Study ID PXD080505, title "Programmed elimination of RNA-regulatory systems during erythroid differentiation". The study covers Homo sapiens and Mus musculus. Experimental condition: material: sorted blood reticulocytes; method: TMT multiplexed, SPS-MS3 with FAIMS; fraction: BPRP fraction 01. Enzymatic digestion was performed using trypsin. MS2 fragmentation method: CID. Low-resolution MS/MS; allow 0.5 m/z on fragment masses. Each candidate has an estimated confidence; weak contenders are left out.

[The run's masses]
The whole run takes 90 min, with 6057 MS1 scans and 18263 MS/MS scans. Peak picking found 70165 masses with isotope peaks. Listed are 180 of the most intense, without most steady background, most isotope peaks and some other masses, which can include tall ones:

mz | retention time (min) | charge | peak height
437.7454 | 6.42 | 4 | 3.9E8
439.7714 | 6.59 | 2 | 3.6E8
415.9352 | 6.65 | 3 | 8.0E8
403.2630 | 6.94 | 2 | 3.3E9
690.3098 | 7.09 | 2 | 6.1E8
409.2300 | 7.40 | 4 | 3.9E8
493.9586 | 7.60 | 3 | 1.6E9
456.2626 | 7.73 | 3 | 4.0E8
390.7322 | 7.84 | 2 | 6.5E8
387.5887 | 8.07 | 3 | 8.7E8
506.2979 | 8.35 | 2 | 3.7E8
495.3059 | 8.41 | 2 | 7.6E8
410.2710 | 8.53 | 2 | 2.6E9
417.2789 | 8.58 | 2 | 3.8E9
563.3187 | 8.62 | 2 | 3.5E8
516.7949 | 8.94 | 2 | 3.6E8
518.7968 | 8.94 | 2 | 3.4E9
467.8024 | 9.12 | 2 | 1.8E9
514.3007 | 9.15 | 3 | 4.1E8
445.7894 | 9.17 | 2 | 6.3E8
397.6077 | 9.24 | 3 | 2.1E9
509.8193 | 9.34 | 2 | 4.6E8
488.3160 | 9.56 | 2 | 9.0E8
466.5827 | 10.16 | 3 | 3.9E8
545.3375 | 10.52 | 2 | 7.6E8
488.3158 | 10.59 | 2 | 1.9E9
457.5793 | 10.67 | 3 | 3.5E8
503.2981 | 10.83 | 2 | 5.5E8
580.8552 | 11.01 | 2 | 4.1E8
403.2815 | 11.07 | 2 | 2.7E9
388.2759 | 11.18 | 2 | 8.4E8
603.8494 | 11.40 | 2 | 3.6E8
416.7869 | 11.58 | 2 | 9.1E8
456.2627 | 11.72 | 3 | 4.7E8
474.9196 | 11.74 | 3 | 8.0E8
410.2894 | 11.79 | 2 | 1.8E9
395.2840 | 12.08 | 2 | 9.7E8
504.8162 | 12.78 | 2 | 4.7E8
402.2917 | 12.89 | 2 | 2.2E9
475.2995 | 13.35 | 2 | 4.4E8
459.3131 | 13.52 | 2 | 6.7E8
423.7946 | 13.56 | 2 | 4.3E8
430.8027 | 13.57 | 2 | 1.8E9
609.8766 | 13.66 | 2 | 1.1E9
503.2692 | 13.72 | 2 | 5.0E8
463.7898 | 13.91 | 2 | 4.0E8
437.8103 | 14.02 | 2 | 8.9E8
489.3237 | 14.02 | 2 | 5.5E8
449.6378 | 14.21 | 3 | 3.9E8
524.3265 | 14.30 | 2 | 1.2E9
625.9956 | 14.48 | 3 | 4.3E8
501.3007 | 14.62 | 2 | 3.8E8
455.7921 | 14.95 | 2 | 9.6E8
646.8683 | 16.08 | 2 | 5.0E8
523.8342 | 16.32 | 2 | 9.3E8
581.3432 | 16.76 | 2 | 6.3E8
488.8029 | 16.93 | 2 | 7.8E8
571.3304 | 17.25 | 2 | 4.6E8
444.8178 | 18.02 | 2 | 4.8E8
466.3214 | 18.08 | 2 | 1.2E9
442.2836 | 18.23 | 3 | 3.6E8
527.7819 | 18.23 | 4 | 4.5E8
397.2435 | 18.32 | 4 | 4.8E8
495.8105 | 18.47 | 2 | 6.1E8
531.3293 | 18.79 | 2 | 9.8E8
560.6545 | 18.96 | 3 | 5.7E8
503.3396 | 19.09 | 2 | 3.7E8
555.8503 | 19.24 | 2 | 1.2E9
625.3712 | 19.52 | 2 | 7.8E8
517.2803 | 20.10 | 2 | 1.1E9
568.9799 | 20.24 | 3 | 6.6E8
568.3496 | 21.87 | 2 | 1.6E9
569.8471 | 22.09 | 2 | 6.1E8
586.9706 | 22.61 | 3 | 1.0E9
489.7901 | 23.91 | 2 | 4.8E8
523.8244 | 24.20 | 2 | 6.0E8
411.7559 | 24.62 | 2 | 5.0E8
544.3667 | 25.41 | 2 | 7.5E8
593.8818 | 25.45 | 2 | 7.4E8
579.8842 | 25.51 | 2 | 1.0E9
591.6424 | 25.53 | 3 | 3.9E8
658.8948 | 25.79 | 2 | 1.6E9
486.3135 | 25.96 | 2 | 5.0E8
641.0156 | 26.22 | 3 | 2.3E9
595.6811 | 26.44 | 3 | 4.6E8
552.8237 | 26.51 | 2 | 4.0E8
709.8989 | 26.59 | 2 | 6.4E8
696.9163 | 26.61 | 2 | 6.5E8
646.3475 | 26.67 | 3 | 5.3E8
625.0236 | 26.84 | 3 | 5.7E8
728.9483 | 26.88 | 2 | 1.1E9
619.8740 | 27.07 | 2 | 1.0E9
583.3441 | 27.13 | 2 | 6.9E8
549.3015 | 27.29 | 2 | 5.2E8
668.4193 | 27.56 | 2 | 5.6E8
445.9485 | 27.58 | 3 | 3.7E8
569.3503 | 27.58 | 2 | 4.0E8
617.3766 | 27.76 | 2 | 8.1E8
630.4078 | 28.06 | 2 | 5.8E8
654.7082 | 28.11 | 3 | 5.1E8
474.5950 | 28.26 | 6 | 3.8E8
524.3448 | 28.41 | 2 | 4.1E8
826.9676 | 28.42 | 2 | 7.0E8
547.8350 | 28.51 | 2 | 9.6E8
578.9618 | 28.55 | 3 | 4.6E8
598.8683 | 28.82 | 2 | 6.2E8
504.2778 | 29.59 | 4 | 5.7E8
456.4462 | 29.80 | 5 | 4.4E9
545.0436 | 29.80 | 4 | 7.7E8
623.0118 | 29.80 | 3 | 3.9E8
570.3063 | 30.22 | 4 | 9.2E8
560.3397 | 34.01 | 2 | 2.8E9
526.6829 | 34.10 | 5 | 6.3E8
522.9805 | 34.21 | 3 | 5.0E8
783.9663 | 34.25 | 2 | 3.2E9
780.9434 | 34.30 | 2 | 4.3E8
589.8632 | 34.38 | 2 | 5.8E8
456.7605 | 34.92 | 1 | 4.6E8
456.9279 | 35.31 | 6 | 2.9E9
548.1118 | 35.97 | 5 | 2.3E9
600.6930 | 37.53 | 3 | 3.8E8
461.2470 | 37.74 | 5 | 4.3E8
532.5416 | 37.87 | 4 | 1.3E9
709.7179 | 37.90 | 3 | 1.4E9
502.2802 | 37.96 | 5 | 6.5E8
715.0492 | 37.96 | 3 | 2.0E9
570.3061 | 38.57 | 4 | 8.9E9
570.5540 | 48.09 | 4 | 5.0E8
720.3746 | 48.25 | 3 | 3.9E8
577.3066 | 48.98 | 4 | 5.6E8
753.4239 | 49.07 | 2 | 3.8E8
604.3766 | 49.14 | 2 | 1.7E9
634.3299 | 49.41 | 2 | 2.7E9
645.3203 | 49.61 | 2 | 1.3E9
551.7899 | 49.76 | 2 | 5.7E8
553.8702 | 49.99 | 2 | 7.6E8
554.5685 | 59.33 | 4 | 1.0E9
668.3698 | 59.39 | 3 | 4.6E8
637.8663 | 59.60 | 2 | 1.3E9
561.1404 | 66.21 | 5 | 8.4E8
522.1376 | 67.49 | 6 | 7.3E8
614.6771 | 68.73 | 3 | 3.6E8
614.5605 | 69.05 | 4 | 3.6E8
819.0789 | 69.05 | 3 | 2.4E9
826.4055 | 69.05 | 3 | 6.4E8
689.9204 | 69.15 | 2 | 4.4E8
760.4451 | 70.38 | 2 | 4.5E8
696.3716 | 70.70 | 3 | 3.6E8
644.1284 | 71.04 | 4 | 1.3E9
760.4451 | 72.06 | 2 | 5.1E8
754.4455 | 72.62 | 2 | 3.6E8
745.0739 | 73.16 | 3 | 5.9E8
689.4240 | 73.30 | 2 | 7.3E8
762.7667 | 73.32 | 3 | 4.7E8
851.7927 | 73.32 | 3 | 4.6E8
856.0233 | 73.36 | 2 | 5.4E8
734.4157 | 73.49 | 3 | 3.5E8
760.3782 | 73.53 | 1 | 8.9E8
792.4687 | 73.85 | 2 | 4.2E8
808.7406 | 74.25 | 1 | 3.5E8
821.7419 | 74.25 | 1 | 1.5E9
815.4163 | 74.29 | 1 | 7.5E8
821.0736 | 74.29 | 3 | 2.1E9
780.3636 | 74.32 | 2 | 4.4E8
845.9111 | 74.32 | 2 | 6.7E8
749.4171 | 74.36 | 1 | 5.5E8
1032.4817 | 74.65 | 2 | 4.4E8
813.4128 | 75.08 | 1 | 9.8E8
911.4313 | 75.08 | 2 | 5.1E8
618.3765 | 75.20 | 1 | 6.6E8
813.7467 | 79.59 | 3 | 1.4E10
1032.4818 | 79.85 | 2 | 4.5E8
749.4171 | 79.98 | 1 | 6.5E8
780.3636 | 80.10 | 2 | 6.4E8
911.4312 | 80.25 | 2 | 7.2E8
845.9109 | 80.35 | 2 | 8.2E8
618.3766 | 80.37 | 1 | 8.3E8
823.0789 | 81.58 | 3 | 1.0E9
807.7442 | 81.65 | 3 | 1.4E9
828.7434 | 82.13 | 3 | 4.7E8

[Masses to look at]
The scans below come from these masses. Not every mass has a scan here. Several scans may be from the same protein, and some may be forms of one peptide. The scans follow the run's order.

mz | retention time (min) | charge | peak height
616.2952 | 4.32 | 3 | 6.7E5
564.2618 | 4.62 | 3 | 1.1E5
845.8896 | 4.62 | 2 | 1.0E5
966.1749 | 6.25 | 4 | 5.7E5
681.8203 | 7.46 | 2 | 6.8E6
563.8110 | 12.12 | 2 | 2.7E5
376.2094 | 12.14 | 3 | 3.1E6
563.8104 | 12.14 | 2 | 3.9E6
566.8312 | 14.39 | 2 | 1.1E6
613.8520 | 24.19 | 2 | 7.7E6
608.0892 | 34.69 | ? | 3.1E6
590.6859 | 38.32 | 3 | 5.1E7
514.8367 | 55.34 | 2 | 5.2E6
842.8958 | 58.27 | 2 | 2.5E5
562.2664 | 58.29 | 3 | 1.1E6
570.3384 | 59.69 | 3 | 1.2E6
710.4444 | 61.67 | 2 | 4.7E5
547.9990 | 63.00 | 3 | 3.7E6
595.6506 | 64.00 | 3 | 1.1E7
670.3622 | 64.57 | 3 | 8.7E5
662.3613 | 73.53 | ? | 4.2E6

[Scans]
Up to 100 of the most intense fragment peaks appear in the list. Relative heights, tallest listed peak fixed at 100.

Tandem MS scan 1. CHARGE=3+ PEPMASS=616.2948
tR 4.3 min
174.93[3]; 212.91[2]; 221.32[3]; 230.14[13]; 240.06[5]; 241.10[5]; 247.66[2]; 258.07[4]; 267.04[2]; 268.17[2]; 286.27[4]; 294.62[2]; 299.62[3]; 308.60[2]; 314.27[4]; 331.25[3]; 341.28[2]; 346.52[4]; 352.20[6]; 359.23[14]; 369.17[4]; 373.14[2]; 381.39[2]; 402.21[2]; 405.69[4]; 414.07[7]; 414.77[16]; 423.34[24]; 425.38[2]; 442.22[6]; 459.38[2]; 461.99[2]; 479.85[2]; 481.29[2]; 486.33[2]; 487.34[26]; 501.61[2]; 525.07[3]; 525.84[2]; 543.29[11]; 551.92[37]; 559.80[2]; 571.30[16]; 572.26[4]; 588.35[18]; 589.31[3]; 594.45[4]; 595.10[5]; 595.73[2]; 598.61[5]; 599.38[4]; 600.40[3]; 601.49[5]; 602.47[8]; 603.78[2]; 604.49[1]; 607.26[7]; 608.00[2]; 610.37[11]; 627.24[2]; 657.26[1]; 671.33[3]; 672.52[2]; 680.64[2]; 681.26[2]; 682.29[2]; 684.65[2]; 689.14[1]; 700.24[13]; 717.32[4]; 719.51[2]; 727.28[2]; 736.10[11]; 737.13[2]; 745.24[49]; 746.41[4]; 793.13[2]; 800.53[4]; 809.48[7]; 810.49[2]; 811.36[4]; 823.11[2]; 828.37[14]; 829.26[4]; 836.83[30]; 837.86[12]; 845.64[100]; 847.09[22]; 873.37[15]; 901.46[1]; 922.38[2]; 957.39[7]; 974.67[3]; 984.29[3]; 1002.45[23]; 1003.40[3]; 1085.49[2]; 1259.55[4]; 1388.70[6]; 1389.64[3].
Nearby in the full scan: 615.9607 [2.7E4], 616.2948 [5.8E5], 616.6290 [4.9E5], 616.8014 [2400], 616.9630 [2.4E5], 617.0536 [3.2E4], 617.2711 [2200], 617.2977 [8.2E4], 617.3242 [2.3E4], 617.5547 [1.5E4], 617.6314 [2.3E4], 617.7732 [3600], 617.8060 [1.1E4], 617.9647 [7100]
What it could be:
1) [+229.1629]-EQEEQEQEEQRR, probability 0.99
Protein: tRNA endonuclease ANKZF1 (Ankzf1, Q80UU1)
Fragment ions: 230.14: y3^2, 588.35: y4, 717.32: y5, 845.64: y6, 423.34: y6^2, 551.92: y8^2, 359.23: b1, 487.34: b2, 873.37: b5, 1002.45: b6, 1259.55: b8, 1388.70: b9, 836.83: b11^2, 314.27: y2-NH3, 442.22: y3-NH3, 571.30: y4-NH3, 700.24: y5-NH3, 736.10: y11-H2O^2, 727.28: b4-H2O, 745.24: b4 or y11^2, 610.37: precursor-H2O^3, 572.26: y4-NH3 13C, 589.31: y4 13C, 1003.40: b6 13C, 1389.64: b9 13C

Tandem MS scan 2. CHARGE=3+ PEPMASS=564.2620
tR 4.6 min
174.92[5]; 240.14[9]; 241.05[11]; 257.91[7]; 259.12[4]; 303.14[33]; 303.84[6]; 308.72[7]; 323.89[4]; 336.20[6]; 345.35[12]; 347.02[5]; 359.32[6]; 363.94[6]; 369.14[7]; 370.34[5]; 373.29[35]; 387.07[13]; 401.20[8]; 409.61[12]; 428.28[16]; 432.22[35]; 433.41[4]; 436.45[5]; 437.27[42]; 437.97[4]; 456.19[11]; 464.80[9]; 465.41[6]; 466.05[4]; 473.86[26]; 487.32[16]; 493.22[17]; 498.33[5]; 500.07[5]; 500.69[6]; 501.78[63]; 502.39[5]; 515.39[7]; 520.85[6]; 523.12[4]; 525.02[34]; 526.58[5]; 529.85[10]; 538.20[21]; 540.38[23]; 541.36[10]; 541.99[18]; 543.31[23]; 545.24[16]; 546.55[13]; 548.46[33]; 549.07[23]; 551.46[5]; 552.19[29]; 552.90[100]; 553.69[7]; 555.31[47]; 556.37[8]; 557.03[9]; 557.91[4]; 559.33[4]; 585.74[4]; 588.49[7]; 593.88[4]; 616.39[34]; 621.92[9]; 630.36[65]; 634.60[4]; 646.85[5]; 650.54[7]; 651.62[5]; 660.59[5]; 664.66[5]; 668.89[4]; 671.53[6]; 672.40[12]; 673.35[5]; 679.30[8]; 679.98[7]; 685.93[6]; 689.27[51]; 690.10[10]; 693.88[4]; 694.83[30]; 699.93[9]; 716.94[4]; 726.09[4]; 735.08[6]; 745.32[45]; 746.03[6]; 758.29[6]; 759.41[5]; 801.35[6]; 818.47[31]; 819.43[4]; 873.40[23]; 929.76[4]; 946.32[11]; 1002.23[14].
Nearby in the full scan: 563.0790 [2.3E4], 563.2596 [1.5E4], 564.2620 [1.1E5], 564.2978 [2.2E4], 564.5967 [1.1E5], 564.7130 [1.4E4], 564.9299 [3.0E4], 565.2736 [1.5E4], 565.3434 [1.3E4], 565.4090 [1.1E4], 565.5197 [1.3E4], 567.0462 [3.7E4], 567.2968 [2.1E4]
Relative to scan 1, the neutral mass is about 156.10 Da lighter. Shared peaks include scan 1's b1, b2 and b5. Shifted by that mass, divided by the ion's charge: that scan's y4 to 432.22 (y3 here), y6 to 689.27 (y5 here), y6^2 to 345.35 (y5^2 here), y8^2 to 473.86 (y7^2 here).
What it could be:
1) [+229.1629]-EQEEQEQEEQR, probability 0.99
Protein: tRNA endonuclease ANKZF1 (Ankzf1, Q80UU1)
Fragment ions: 303.14: y2, 432.22: y3, 689.27: y5, 345.35: y5^2, 818.47: y6, 409.61: y6^2, 946.32: y7, 473.86: y7^2, 538.20: y8^2, 359.32: b1, 487.32: b2, 616.39: b3, 745.32: b4, 373.29: b4^2, 873.40: b5, 437.27: b5^2, 501.78: b6^2, 630.36: b8^2, 694.83: b9^2, 543.31: y4-H2O, 464.80: y7-H2O^2, 428.28: b5-H2O^2, 433.41: y3 13C, 690.10: y5 13C, 819.43: y6 13C

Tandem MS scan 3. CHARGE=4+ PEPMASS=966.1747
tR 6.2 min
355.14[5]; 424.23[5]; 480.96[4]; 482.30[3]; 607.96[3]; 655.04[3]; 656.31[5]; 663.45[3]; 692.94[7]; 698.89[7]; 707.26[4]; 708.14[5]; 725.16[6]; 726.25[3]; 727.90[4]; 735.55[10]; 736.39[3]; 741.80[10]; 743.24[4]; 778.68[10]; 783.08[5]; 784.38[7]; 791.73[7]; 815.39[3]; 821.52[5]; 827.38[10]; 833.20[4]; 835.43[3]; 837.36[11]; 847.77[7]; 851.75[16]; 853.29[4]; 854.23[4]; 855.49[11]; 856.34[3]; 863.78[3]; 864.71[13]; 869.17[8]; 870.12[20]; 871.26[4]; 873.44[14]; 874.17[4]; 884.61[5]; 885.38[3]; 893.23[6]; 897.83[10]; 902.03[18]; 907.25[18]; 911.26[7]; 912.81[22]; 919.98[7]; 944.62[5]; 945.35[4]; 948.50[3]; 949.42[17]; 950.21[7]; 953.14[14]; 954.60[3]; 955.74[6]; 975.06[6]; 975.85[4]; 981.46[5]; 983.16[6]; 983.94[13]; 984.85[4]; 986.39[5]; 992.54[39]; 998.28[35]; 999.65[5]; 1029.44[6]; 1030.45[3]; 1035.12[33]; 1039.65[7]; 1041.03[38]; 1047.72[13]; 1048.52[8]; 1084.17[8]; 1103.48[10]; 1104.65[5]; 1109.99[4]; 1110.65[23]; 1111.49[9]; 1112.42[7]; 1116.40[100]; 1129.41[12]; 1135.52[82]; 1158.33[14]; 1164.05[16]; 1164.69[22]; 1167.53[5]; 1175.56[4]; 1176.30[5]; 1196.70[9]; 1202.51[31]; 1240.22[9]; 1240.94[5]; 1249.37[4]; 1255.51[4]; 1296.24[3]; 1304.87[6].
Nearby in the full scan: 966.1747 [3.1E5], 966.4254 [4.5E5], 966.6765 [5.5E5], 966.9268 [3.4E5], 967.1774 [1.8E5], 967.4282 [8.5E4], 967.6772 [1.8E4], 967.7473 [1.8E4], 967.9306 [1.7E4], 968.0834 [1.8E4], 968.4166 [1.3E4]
What it could be:
1) EENSGPEQQQQQEQQQQQQQQQEQHEQHSFR, probability 0.90
Protein: Equilibrative nucleobase transporter 1 (Slc43a3, A2AVZ9)
Fragment ions: 855.49: y13^2, 983.94: y15^2, 1047.72: y16^2, 1240.22: y19^2, 827.38: y19^3, 870.12: y20^3, 912.81: y21^3, 998.28: y23^3, 1164.05: y28^3, 743.24: b7, 1255.51: b11, 355.14: b3-H2O

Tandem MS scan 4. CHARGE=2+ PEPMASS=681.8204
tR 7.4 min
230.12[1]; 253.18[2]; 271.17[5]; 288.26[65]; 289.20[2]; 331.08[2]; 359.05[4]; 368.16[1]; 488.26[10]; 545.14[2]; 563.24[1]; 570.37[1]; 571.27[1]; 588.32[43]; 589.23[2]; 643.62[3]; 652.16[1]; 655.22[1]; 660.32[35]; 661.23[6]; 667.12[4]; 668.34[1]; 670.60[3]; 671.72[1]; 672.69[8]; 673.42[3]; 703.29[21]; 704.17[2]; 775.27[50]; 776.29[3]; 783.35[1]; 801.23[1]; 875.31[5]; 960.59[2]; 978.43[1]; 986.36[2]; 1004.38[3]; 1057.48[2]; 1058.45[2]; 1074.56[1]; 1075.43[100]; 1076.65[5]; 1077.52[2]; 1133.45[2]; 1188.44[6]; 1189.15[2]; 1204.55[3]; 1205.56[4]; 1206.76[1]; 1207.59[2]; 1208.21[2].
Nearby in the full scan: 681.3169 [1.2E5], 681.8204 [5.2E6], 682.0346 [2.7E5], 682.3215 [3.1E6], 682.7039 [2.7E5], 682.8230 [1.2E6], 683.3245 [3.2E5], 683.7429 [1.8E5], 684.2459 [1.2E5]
What it could be:
1) [+229.1629]-EEGDDGQDLR, probability 0.99
Protein: A-kinase anchor protein 13 (Akap13, E9Q394)
Fragment ions: 288.26: y2, 588.32: y5, 703.29: y6, 875.31: y8, 1004.38: y9, 359.05: b1, 488.26: b2, 545.14: b3, 660.32: b4, 775.27: b5, 1075.43: b8, 1188.44: b9, 271.17: y2-NH3, 672.69: precursor-H2O^2, 589.23: y5 13C, 661.23: b4 13C, 704.17: y6 13C, 776.29: b5 13C

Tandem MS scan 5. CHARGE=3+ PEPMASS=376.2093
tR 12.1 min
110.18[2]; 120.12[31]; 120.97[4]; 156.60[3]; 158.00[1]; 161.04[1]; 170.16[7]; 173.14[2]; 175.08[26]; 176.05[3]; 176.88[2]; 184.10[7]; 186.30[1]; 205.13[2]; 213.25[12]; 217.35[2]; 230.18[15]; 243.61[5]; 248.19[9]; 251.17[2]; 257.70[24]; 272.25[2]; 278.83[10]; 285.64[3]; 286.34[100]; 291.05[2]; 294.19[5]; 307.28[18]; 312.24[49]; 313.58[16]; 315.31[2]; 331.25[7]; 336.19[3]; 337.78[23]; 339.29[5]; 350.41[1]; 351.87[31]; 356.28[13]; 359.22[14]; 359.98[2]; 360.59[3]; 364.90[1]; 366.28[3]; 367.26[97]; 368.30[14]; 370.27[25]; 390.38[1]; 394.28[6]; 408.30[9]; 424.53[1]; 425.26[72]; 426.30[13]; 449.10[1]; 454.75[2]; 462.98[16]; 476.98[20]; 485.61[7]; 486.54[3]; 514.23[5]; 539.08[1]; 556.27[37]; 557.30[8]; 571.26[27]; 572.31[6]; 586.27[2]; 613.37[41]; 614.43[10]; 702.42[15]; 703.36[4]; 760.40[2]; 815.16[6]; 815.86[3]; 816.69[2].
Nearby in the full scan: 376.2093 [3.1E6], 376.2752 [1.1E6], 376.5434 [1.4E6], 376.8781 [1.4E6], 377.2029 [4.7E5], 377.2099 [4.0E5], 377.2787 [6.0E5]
What it could be:
1) [+229.1629]-HFGMLHR, probability 0.99
Protein: Hsp90 co-chaperone Cdc37 (Cdc37, Q61081)
Fragment ions: 175.08: y1, 312.24: y2, 156.60: y2^2, 425.26: y3, 213.25: y3^2, 556.27: y4, 278.83: y4^2, 613.37: y5, 307.28: y5^2, 760.40: y6, 367.26: b1, 184.10: b1^2, 514.23: b2, 257.70: b2^2, 571.26: b3, 286.34: b3^2, 702.42: b4, 351.87: b4^2, 476.98: b6^2, 294.19: y2-H2O, 339.29: a1, 408.30: b5^2 or y3-NH3, 370.27: precursor-H2O^3, 110.18: imm(H), 120.12: imm(F), 368.30: b1 13C, 426.30: y3 13C, 557.30: y4 13C, 572.31: b3 13C, 614.43: y5 13C, 703.36: b4 13C

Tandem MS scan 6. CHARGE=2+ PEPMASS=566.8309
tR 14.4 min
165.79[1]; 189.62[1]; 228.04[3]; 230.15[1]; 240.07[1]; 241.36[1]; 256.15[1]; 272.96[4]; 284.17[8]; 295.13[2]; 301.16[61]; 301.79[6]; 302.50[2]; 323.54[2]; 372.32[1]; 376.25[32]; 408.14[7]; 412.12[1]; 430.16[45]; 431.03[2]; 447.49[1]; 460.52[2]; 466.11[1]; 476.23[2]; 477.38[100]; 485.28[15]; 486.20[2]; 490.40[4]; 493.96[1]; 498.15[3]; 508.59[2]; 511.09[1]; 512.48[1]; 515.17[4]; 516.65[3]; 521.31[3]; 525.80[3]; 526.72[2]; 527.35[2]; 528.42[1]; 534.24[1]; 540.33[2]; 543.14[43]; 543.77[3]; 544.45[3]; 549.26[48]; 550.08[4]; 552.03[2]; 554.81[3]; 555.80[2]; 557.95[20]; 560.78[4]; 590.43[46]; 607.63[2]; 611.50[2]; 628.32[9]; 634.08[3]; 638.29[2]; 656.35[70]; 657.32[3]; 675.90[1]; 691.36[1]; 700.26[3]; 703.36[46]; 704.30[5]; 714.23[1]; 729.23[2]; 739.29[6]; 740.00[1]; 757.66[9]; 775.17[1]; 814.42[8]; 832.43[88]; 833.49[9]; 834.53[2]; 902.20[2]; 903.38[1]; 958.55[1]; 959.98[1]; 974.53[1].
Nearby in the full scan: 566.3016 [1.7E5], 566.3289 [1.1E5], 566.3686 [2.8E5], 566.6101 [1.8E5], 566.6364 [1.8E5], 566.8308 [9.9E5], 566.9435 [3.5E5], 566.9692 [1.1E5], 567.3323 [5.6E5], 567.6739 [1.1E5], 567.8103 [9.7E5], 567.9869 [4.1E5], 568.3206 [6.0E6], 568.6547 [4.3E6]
What it could be:
1) YHELITK[+229.1629], probability 0.99
Protein: Tubulin-specific chaperone cofactor E-like protein (Tbcel, Q8C5W3)
Fragment ions: 376.25: y1, 477.38: y2, 590.43: y3, 703.36: y4, 832.43: y5, 485.28: y6^2, 301.16: b2, 430.16: b3, 543.14: b4, 656.35: b5, 284.17: b2-NH3, 638.29: b5-H2O, 739.29: b6-H2O, 628.32: a5, 557.95: precursor-H2O^2, 431.03: b3 13C, 657.32: b5 13C, 704.30: y4 13C, 833.49: y5 13C

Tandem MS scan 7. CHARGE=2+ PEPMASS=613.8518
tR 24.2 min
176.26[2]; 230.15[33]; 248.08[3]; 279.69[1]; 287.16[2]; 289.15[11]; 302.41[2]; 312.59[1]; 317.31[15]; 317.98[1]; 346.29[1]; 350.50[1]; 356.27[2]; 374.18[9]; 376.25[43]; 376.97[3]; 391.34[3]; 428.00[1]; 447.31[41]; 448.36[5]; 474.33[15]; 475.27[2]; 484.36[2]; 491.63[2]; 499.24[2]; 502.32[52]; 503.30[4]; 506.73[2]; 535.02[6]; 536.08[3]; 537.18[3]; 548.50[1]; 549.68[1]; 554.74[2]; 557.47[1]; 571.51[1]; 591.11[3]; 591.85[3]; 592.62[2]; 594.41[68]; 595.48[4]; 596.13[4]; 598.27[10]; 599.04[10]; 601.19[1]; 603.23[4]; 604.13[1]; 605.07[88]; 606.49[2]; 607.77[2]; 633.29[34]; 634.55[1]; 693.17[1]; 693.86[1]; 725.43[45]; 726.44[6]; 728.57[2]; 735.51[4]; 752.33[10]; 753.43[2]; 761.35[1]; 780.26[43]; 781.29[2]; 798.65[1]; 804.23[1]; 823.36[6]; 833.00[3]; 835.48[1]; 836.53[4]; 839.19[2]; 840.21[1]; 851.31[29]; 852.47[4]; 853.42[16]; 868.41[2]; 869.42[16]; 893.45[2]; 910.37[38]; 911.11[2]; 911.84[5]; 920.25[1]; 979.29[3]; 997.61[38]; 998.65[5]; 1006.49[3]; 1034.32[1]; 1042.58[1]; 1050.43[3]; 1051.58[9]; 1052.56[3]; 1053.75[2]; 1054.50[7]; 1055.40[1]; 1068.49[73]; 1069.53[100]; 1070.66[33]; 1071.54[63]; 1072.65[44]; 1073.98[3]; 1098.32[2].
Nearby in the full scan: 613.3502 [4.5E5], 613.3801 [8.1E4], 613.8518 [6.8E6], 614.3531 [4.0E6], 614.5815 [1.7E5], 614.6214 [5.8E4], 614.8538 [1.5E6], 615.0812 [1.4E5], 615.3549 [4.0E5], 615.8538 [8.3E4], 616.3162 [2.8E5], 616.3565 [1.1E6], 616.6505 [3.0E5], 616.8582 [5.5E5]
What it could be:
1) [+229.1629]-SGQMFAK[+229.1629], probability 0.99
Protein: A-kinase anchor protein 13 (Akap13, E9Q394)
Fragment ions: 376.25: y1, 447.31: y2, 594.41: y3, 725.43: y4, 853.42: y5, 910.37: y6, 317.31: b1, 374.18: b2, 502.32: b3, 633.29: b4, 780.26: b5, 851.31: b6, 836.53: y5-NH3, 356.27: b2-H2O, 484.36: b3-H2O, 289.15: a1, 474.33: a3, 752.33: a5, 605.07: precursor-H2O^2, 448.36: y2 13C, 503.30: b3 13C, 595.48: y3 13C, 726.44: y4 13C, 781.29: b5 13C, 852.47: b6 13C

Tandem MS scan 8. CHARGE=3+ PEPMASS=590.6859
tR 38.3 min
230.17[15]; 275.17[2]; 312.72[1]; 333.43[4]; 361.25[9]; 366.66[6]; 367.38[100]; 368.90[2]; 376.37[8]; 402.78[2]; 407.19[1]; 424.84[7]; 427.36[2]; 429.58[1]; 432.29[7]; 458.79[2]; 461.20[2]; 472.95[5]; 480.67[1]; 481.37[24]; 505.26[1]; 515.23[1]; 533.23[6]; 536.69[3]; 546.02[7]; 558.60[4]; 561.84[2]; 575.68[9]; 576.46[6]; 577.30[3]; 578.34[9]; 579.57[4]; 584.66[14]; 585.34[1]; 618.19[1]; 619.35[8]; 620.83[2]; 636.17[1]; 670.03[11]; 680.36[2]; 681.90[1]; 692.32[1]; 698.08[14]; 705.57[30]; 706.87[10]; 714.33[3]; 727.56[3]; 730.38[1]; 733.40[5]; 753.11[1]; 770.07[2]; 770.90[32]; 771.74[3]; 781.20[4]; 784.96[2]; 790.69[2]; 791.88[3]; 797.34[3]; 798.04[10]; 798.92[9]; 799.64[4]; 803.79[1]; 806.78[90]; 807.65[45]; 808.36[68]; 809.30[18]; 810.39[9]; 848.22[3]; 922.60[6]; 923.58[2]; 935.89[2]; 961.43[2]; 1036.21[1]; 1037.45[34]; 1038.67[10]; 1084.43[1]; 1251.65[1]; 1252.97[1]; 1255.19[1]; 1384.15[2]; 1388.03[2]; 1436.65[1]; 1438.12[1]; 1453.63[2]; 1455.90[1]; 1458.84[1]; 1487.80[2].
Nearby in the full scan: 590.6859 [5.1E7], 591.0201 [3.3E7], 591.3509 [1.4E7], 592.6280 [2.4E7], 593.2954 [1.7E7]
What it could be:
1) [+229.1629]-MATFEIDK[+229.1629]K[+229.1629], probability 0.99
Protein: Insulin-degrading enzyme (Ide, Q9JHR7)
Fragment ions: 376.37: y1, 733.40: y2, 367.38: y2^2, 424.84: y3^2, 481.37: y4^2, 546.02: y5^2, 619.35: y6^2, 670.03: y7^2, 705.57: y8^2, 361.25: b1, 432.29: b2, 533.23: b3, 680.36: b4, 922.60: b6, 1037.45: b7, 698.08: b8^2, 584.66: precursor-H2O^3, 923.58: b6 13C

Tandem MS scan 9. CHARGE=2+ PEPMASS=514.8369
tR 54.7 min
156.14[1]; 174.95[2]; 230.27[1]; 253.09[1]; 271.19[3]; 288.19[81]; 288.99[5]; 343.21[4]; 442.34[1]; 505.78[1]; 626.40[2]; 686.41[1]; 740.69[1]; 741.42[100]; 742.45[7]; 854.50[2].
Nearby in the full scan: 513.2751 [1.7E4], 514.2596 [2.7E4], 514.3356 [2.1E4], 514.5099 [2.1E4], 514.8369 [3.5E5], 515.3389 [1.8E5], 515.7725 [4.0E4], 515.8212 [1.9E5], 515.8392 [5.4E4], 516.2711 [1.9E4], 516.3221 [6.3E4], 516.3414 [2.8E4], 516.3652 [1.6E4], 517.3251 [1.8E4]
What it could be:
1) [+229.1629]-IVALDLR, probability 0.80
Fragment ions: 174.95: y1, 288.19: y2, 343.21: b1, 626.40: b4, 741.42: b5, 854.50: b6, 271.19: y2-NH3, 742.45: b5 13C

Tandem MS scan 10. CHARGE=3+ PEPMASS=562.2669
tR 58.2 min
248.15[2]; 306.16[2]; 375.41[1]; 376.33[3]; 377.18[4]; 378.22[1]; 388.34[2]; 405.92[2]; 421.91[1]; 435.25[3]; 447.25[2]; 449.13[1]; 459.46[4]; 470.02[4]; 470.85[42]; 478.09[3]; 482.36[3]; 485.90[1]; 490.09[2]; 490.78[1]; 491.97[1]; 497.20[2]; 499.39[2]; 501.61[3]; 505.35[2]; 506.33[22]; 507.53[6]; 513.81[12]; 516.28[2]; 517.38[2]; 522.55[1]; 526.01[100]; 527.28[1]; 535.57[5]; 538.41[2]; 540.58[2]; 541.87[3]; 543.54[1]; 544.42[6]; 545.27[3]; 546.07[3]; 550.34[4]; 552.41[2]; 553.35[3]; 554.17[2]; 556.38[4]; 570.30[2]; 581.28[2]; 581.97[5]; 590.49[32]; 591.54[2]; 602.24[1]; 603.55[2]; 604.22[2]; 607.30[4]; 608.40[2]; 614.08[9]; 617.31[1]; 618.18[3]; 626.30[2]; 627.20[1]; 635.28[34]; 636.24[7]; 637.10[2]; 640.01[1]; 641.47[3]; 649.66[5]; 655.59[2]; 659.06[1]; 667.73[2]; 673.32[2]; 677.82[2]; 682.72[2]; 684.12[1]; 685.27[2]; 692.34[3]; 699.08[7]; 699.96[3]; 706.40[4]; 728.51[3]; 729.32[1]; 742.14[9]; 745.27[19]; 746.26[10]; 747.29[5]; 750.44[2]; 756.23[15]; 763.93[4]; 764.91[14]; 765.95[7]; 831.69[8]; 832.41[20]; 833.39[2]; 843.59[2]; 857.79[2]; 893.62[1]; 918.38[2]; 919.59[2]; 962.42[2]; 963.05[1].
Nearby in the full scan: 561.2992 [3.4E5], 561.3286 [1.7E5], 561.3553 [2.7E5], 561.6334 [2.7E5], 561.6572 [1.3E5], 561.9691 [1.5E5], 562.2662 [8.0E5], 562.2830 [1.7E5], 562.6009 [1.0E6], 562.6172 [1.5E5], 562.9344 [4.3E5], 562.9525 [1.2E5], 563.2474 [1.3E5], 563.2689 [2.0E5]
What it could be:
1) [+229.1629]-FEEAPDYMYLR with a sodium ion in place of a proton (+21.982 Da); the site is not settled, probability 0.90
Protein: Casein kinase I isoform alpha (Csnk1a1, Q8BK63)
Fragment ions: 745.27: y5, 526.01: y8^2, 590.49: y9^2, 377.18: b1, 506.33: b2, 635.28: b3, 706.40: b4, 470.85: b6^2, 756.23: b10^2, 607.30: a3, 378.22: b1 13C, 636.24: b3 13C, 746.26: y5 13C

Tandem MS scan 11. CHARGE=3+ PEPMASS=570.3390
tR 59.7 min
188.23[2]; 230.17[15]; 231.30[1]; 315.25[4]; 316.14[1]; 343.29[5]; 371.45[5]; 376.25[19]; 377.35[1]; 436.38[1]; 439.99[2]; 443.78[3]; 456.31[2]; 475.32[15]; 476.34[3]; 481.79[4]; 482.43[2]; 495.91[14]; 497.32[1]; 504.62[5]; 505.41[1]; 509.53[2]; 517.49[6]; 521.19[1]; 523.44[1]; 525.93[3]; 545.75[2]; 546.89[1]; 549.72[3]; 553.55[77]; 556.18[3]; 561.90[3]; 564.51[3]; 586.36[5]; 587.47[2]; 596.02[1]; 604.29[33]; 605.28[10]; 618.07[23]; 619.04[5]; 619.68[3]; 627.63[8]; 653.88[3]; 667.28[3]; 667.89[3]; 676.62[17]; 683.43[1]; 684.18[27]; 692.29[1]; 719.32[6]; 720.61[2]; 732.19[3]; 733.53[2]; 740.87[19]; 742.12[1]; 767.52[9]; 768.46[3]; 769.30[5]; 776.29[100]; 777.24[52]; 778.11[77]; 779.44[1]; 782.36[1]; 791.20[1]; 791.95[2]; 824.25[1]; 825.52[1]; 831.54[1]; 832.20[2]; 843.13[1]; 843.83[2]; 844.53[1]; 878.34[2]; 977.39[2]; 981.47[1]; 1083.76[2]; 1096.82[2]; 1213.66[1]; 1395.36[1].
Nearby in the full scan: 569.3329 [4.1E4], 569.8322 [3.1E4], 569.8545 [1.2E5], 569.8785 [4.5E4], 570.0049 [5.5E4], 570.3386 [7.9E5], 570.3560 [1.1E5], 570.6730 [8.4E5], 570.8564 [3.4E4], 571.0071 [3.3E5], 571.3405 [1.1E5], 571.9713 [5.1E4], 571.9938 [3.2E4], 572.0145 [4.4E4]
What it could be:
1) [+229.1629]-IIYIVHDEVK[+229.1629] and a sodium ion in place of a proton (+21.982 Da), position not fixed by the fragments, probability 0.90
Protein: Proteasome subunit alpha type-3 (Psma3, O70435)
Fragment ions: 376.25: y1, 475.32: y2, 604.29: y3, 371.45: y4^2, 878.34: y5, 545.75: y7^2, 627.63: y8^2, 684.18: y9^2, 343.29: b1, 553.55: b7^2, 618.07: b8^2, 667.28: b9^2, 586.36: y3-H2O, 315.25: a1, 564.51: precursor-H2O^3, 377.35: y1 13C, 476.34: y2 13C, 587.47: y3-H2O 13C, 605.28: y3 13C

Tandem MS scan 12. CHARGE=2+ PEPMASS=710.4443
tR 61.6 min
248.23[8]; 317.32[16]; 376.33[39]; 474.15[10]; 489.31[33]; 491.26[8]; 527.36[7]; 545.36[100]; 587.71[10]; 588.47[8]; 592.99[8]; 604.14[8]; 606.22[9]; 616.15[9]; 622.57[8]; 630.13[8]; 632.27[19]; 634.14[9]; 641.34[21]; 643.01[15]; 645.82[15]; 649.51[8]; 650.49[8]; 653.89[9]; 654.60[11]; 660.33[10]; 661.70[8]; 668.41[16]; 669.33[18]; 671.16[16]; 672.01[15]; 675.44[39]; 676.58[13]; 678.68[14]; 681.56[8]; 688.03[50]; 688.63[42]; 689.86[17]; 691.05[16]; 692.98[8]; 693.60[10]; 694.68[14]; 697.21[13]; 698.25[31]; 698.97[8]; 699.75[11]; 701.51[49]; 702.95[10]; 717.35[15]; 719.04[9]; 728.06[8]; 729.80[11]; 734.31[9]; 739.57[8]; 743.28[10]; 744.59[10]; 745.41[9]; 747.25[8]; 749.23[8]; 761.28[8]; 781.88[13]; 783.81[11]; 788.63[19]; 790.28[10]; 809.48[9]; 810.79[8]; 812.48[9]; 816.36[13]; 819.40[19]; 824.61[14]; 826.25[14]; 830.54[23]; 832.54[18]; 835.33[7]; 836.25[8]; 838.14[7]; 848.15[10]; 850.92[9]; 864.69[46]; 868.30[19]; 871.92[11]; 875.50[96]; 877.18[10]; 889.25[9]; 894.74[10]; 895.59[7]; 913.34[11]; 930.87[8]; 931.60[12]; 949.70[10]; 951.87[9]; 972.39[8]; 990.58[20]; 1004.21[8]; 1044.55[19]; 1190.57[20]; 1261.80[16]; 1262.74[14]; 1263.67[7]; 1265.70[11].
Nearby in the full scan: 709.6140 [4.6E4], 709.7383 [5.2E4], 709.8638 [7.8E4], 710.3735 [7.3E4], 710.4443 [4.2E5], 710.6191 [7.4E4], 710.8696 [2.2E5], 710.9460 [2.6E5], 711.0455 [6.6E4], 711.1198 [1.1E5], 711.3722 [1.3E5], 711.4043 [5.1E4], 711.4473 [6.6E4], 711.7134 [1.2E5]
What it could be:
1) [+229.1629]-SIDSLSVLK[+229.1629], probability 0.99
Protein: Spermatogenesis associated 13 (Spata13, E9Q3I3)
Fragment ions: 376.33: y1, 489.31: y2, 675.44: y4, 788.63: y5, 875.50: y6, 990.58: y7, 317.32: b1, 545.36: b3, 632.27: b4, 832.54: b6, 931.60: b7, 1044.55: b8, 972.39: y7-H2O, 527.36: b3-H2O, 701.51: precursor-H2O^2, 676.58: y4 13C

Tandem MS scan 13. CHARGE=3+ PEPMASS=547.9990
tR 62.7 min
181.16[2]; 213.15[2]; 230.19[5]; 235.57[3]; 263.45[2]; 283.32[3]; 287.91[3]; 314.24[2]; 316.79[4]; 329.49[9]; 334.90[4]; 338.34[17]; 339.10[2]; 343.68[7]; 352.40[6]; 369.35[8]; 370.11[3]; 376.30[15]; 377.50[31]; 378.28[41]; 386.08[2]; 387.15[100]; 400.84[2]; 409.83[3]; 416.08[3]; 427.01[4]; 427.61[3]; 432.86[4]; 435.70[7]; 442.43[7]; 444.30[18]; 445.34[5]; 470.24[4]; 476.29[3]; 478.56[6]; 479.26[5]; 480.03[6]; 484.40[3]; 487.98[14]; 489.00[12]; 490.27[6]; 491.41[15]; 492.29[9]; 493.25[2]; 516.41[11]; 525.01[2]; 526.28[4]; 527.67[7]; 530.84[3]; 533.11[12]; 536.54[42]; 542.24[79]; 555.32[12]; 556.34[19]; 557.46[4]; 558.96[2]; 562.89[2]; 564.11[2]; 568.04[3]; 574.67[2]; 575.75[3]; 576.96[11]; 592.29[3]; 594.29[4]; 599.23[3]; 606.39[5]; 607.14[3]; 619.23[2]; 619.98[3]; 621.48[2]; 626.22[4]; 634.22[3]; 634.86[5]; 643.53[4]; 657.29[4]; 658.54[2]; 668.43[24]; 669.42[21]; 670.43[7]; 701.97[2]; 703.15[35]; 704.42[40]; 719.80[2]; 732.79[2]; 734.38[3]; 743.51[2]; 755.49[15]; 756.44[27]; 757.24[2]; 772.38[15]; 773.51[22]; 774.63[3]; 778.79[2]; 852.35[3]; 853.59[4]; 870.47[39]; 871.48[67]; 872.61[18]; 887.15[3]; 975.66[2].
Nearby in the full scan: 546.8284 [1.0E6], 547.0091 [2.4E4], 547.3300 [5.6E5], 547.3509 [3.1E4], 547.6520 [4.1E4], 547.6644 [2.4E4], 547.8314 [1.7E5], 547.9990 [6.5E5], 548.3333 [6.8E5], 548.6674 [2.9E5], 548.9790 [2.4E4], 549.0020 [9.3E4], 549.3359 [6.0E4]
What it could be:
1) [+229.1629]-VLLISDPTT[-18.0106]DK[+229.1629], probability 0.55
2) [+229.1629]-VLLISDPT[-18.0106]TDK[+229.1629], probability 0.30
Too few site-determining ions to place the modification firmly.
Protein: Insulin-degrading enzyme (Ide, Q9JHR7)
Fragment ions (first sequence): 376.30: y1, 491.41: y2, 338.34: y4^2, 772.38: y5, 387.15: y5^2, 444.30: y6^2, 487.98: y7^2, 555.32: b3, 668.43: b4, 755.49: b5, 378.28: b5^2, 870.47: b6, 556.34: y3-H2O, 369.35: b5-H2O^2, 542.24: precursor-H2O^3, 557.46: y3-H2O 13C

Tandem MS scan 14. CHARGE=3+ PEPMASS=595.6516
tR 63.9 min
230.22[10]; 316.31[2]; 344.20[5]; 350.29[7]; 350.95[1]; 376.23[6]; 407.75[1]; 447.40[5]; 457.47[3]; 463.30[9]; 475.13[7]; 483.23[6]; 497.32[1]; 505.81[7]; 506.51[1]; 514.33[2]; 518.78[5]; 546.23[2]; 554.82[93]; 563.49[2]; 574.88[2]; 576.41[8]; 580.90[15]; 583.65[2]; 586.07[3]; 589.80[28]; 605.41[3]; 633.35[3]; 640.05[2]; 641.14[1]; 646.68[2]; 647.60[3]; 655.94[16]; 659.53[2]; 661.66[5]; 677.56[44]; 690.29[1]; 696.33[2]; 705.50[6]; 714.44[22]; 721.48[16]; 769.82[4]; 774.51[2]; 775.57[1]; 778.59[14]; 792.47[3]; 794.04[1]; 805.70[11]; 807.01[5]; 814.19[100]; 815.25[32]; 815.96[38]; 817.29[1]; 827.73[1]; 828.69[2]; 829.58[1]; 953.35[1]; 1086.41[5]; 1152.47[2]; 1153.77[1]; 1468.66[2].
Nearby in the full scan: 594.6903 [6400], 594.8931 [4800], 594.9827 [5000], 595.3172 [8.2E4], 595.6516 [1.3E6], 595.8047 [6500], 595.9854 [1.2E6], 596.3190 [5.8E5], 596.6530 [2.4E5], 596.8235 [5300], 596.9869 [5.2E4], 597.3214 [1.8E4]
What it could be:
1) [+229.1629]-NMPWNVDTLSK[+229.1629], carrying a sodium ion in place of a proton (+21.982 Da) at an undetermined site, probability 0.90
Protein: Hsp90 co-chaperone Cdc37 (Cdc37, Q61081)
Fragment ions: 376.23: y1, 463.30: y2, 576.41: y3, 677.56: y4, 457.47: y6^2, 514.33: y7^2, 655.94: y9^2, 721.48: y10^2, 344.20: b1, 475.13: b2, 554.82: b7^2, 605.41: b8^2, 705.50: b10^2, 589.80: precursor-H2O^3

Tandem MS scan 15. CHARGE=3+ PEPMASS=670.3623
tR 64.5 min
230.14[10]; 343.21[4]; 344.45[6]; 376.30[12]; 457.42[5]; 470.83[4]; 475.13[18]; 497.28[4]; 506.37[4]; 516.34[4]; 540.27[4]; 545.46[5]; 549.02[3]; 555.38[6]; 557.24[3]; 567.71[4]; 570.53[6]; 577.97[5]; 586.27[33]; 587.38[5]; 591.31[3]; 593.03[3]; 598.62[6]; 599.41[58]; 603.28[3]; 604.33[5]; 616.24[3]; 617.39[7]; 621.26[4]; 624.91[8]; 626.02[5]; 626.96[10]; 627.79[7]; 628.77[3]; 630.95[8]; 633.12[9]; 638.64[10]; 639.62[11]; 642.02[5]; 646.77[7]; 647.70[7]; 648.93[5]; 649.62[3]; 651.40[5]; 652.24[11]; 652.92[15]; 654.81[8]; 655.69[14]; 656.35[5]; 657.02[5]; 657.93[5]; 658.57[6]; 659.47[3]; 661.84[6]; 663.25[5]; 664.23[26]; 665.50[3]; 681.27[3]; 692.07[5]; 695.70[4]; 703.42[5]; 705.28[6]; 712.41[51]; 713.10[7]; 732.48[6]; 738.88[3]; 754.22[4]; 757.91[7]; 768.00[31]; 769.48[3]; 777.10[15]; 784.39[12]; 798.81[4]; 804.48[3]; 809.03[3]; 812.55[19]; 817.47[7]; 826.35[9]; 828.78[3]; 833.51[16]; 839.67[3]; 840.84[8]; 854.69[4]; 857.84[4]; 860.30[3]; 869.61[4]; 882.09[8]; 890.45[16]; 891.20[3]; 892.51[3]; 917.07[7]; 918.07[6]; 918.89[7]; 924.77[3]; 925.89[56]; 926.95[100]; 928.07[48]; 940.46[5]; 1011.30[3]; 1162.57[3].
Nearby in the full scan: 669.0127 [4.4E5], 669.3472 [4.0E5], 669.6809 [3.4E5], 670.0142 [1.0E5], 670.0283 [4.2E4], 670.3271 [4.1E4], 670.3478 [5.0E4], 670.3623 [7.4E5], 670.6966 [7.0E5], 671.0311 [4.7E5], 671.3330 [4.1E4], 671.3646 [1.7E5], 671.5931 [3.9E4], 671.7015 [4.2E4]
What it could be:
1) [+229.1629]-NLEPEWAAAATEVK[+229.1629] with a sodium ion in place of a proton (+21.982 Da); the site is not settled, probability 0.90
Protein: Protein disulfide-isomerase A6 (Pdia6, Q922R8)
Fragment ions: 376.30: y1, 475.13: y2, 869.61: y6, 940.46: y7, 599.41: y9^2, 664.23: y10^2, 712.41: y11^2, 777.10: y12^2, 833.51: y13^2, 586.27: b3, 812.55: b5, 768.00: b12^2, 633.12: b10-H2O^2, 784.39: a5, 587.38: b3 13C

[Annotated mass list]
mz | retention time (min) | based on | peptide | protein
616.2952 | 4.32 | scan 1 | [+229.1629]-EQEEQEQEEQRR | Ankzf1
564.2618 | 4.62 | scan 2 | [+229.1629]-EQEEQEQEEQR | Ankzf1
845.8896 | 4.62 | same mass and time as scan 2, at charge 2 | [+229.1629]-EQEEQEQEEQR | Ankzf1
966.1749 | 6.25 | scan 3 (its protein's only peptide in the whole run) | EENSGPEQQQQQEQQQQQQQQQEQHEQHSFR | Slc43a3 (rests on one peptide)
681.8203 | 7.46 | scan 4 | [+229.1629]-EEGDDGQDLR | Akap13
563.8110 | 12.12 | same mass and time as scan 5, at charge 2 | [+229.1629]-HFGMLHR | Cdc37
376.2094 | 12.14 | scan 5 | [+229.1629]-HFGMLHR | Cdc37
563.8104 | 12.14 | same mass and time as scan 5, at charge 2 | [+229.1629]-HFGMLHR | Cdc37
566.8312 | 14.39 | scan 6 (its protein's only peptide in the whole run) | YHELITK[+229.1629] | Tbcel (rests on one peptide)
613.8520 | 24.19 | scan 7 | [+229.1629]-SGQMFAK[+229.1629] | Akap13
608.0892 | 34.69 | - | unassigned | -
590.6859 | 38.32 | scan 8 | [+229.1629]-MATFEIDK[+229.1629]K[+229.1629] | Ide
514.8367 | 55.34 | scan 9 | [+229.1629]-IVALDLR (uncertain) | -
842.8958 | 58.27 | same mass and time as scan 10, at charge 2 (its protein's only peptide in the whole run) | [+229.1629]-FEEAPDYMYLR with a sodium ion in place of a proton (+21.982 Da); the site is not settled | Csnk1a1 (rests on one peptide)
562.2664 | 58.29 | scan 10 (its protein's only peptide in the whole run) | [+229.1629]-FEEAPDYMYLR plus a sodium ion in place of a proton (+21.982 Da), site not determined | Csnk1a1 (rests on one peptide)
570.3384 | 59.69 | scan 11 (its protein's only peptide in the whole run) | [+229.1629]-IIYIVHDEVK[+229.1629] with a sodium ion in place of a proton (+21.982 Da) (unlocalised) | Psma3 (rests on one peptide)
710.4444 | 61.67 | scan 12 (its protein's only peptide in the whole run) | [+229.1629]-SIDSLSVLK[+229.1629] | Spata13 (rests on one peptide)
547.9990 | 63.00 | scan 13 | [+229.1629]-VLLISDPTT[-18.0106]DK[+229.1629] (site uncertain) | Ide
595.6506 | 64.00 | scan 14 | [+229.1629]-NMPWNVDTLSK[+229.1629] plus a sodium ion in place of a proton (+21.982 Da), site not determined | Cdc37
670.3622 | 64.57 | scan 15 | [+229.1629]-NLEPEWAAAATEVK[+229.1629] with a sodium ion in place of a proton (+21.982 Da) (unlocalised) | Pdia6
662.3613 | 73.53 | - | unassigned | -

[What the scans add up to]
- Scans 1 and 2: 2 peptides of tRNA endonuclease ANKZF1 (Ankzf1, Q80UU1). These scans cover residues 659-670 of its 748 residues.
- Scans 4 and 7: 2 peptides of A-kinase anchor protein 13 (Akap13, E9Q394). These scans cover residues 2181-2187 and 2449-2458 of its 2776 residues.
- Scans 5 and 14: 2 peptides of Hsp90 co-chaperone Cdc37 (Cdc37, Q61081). These scans cover residues 112-122 and 162-168 of its 379 residues.
- Scans 8 and 13: 2 peptides of Insulin-degrading enzyme (Ide, Q9JHR7). These scans cover residues 75-85 and 649-657 of its 1019 residues.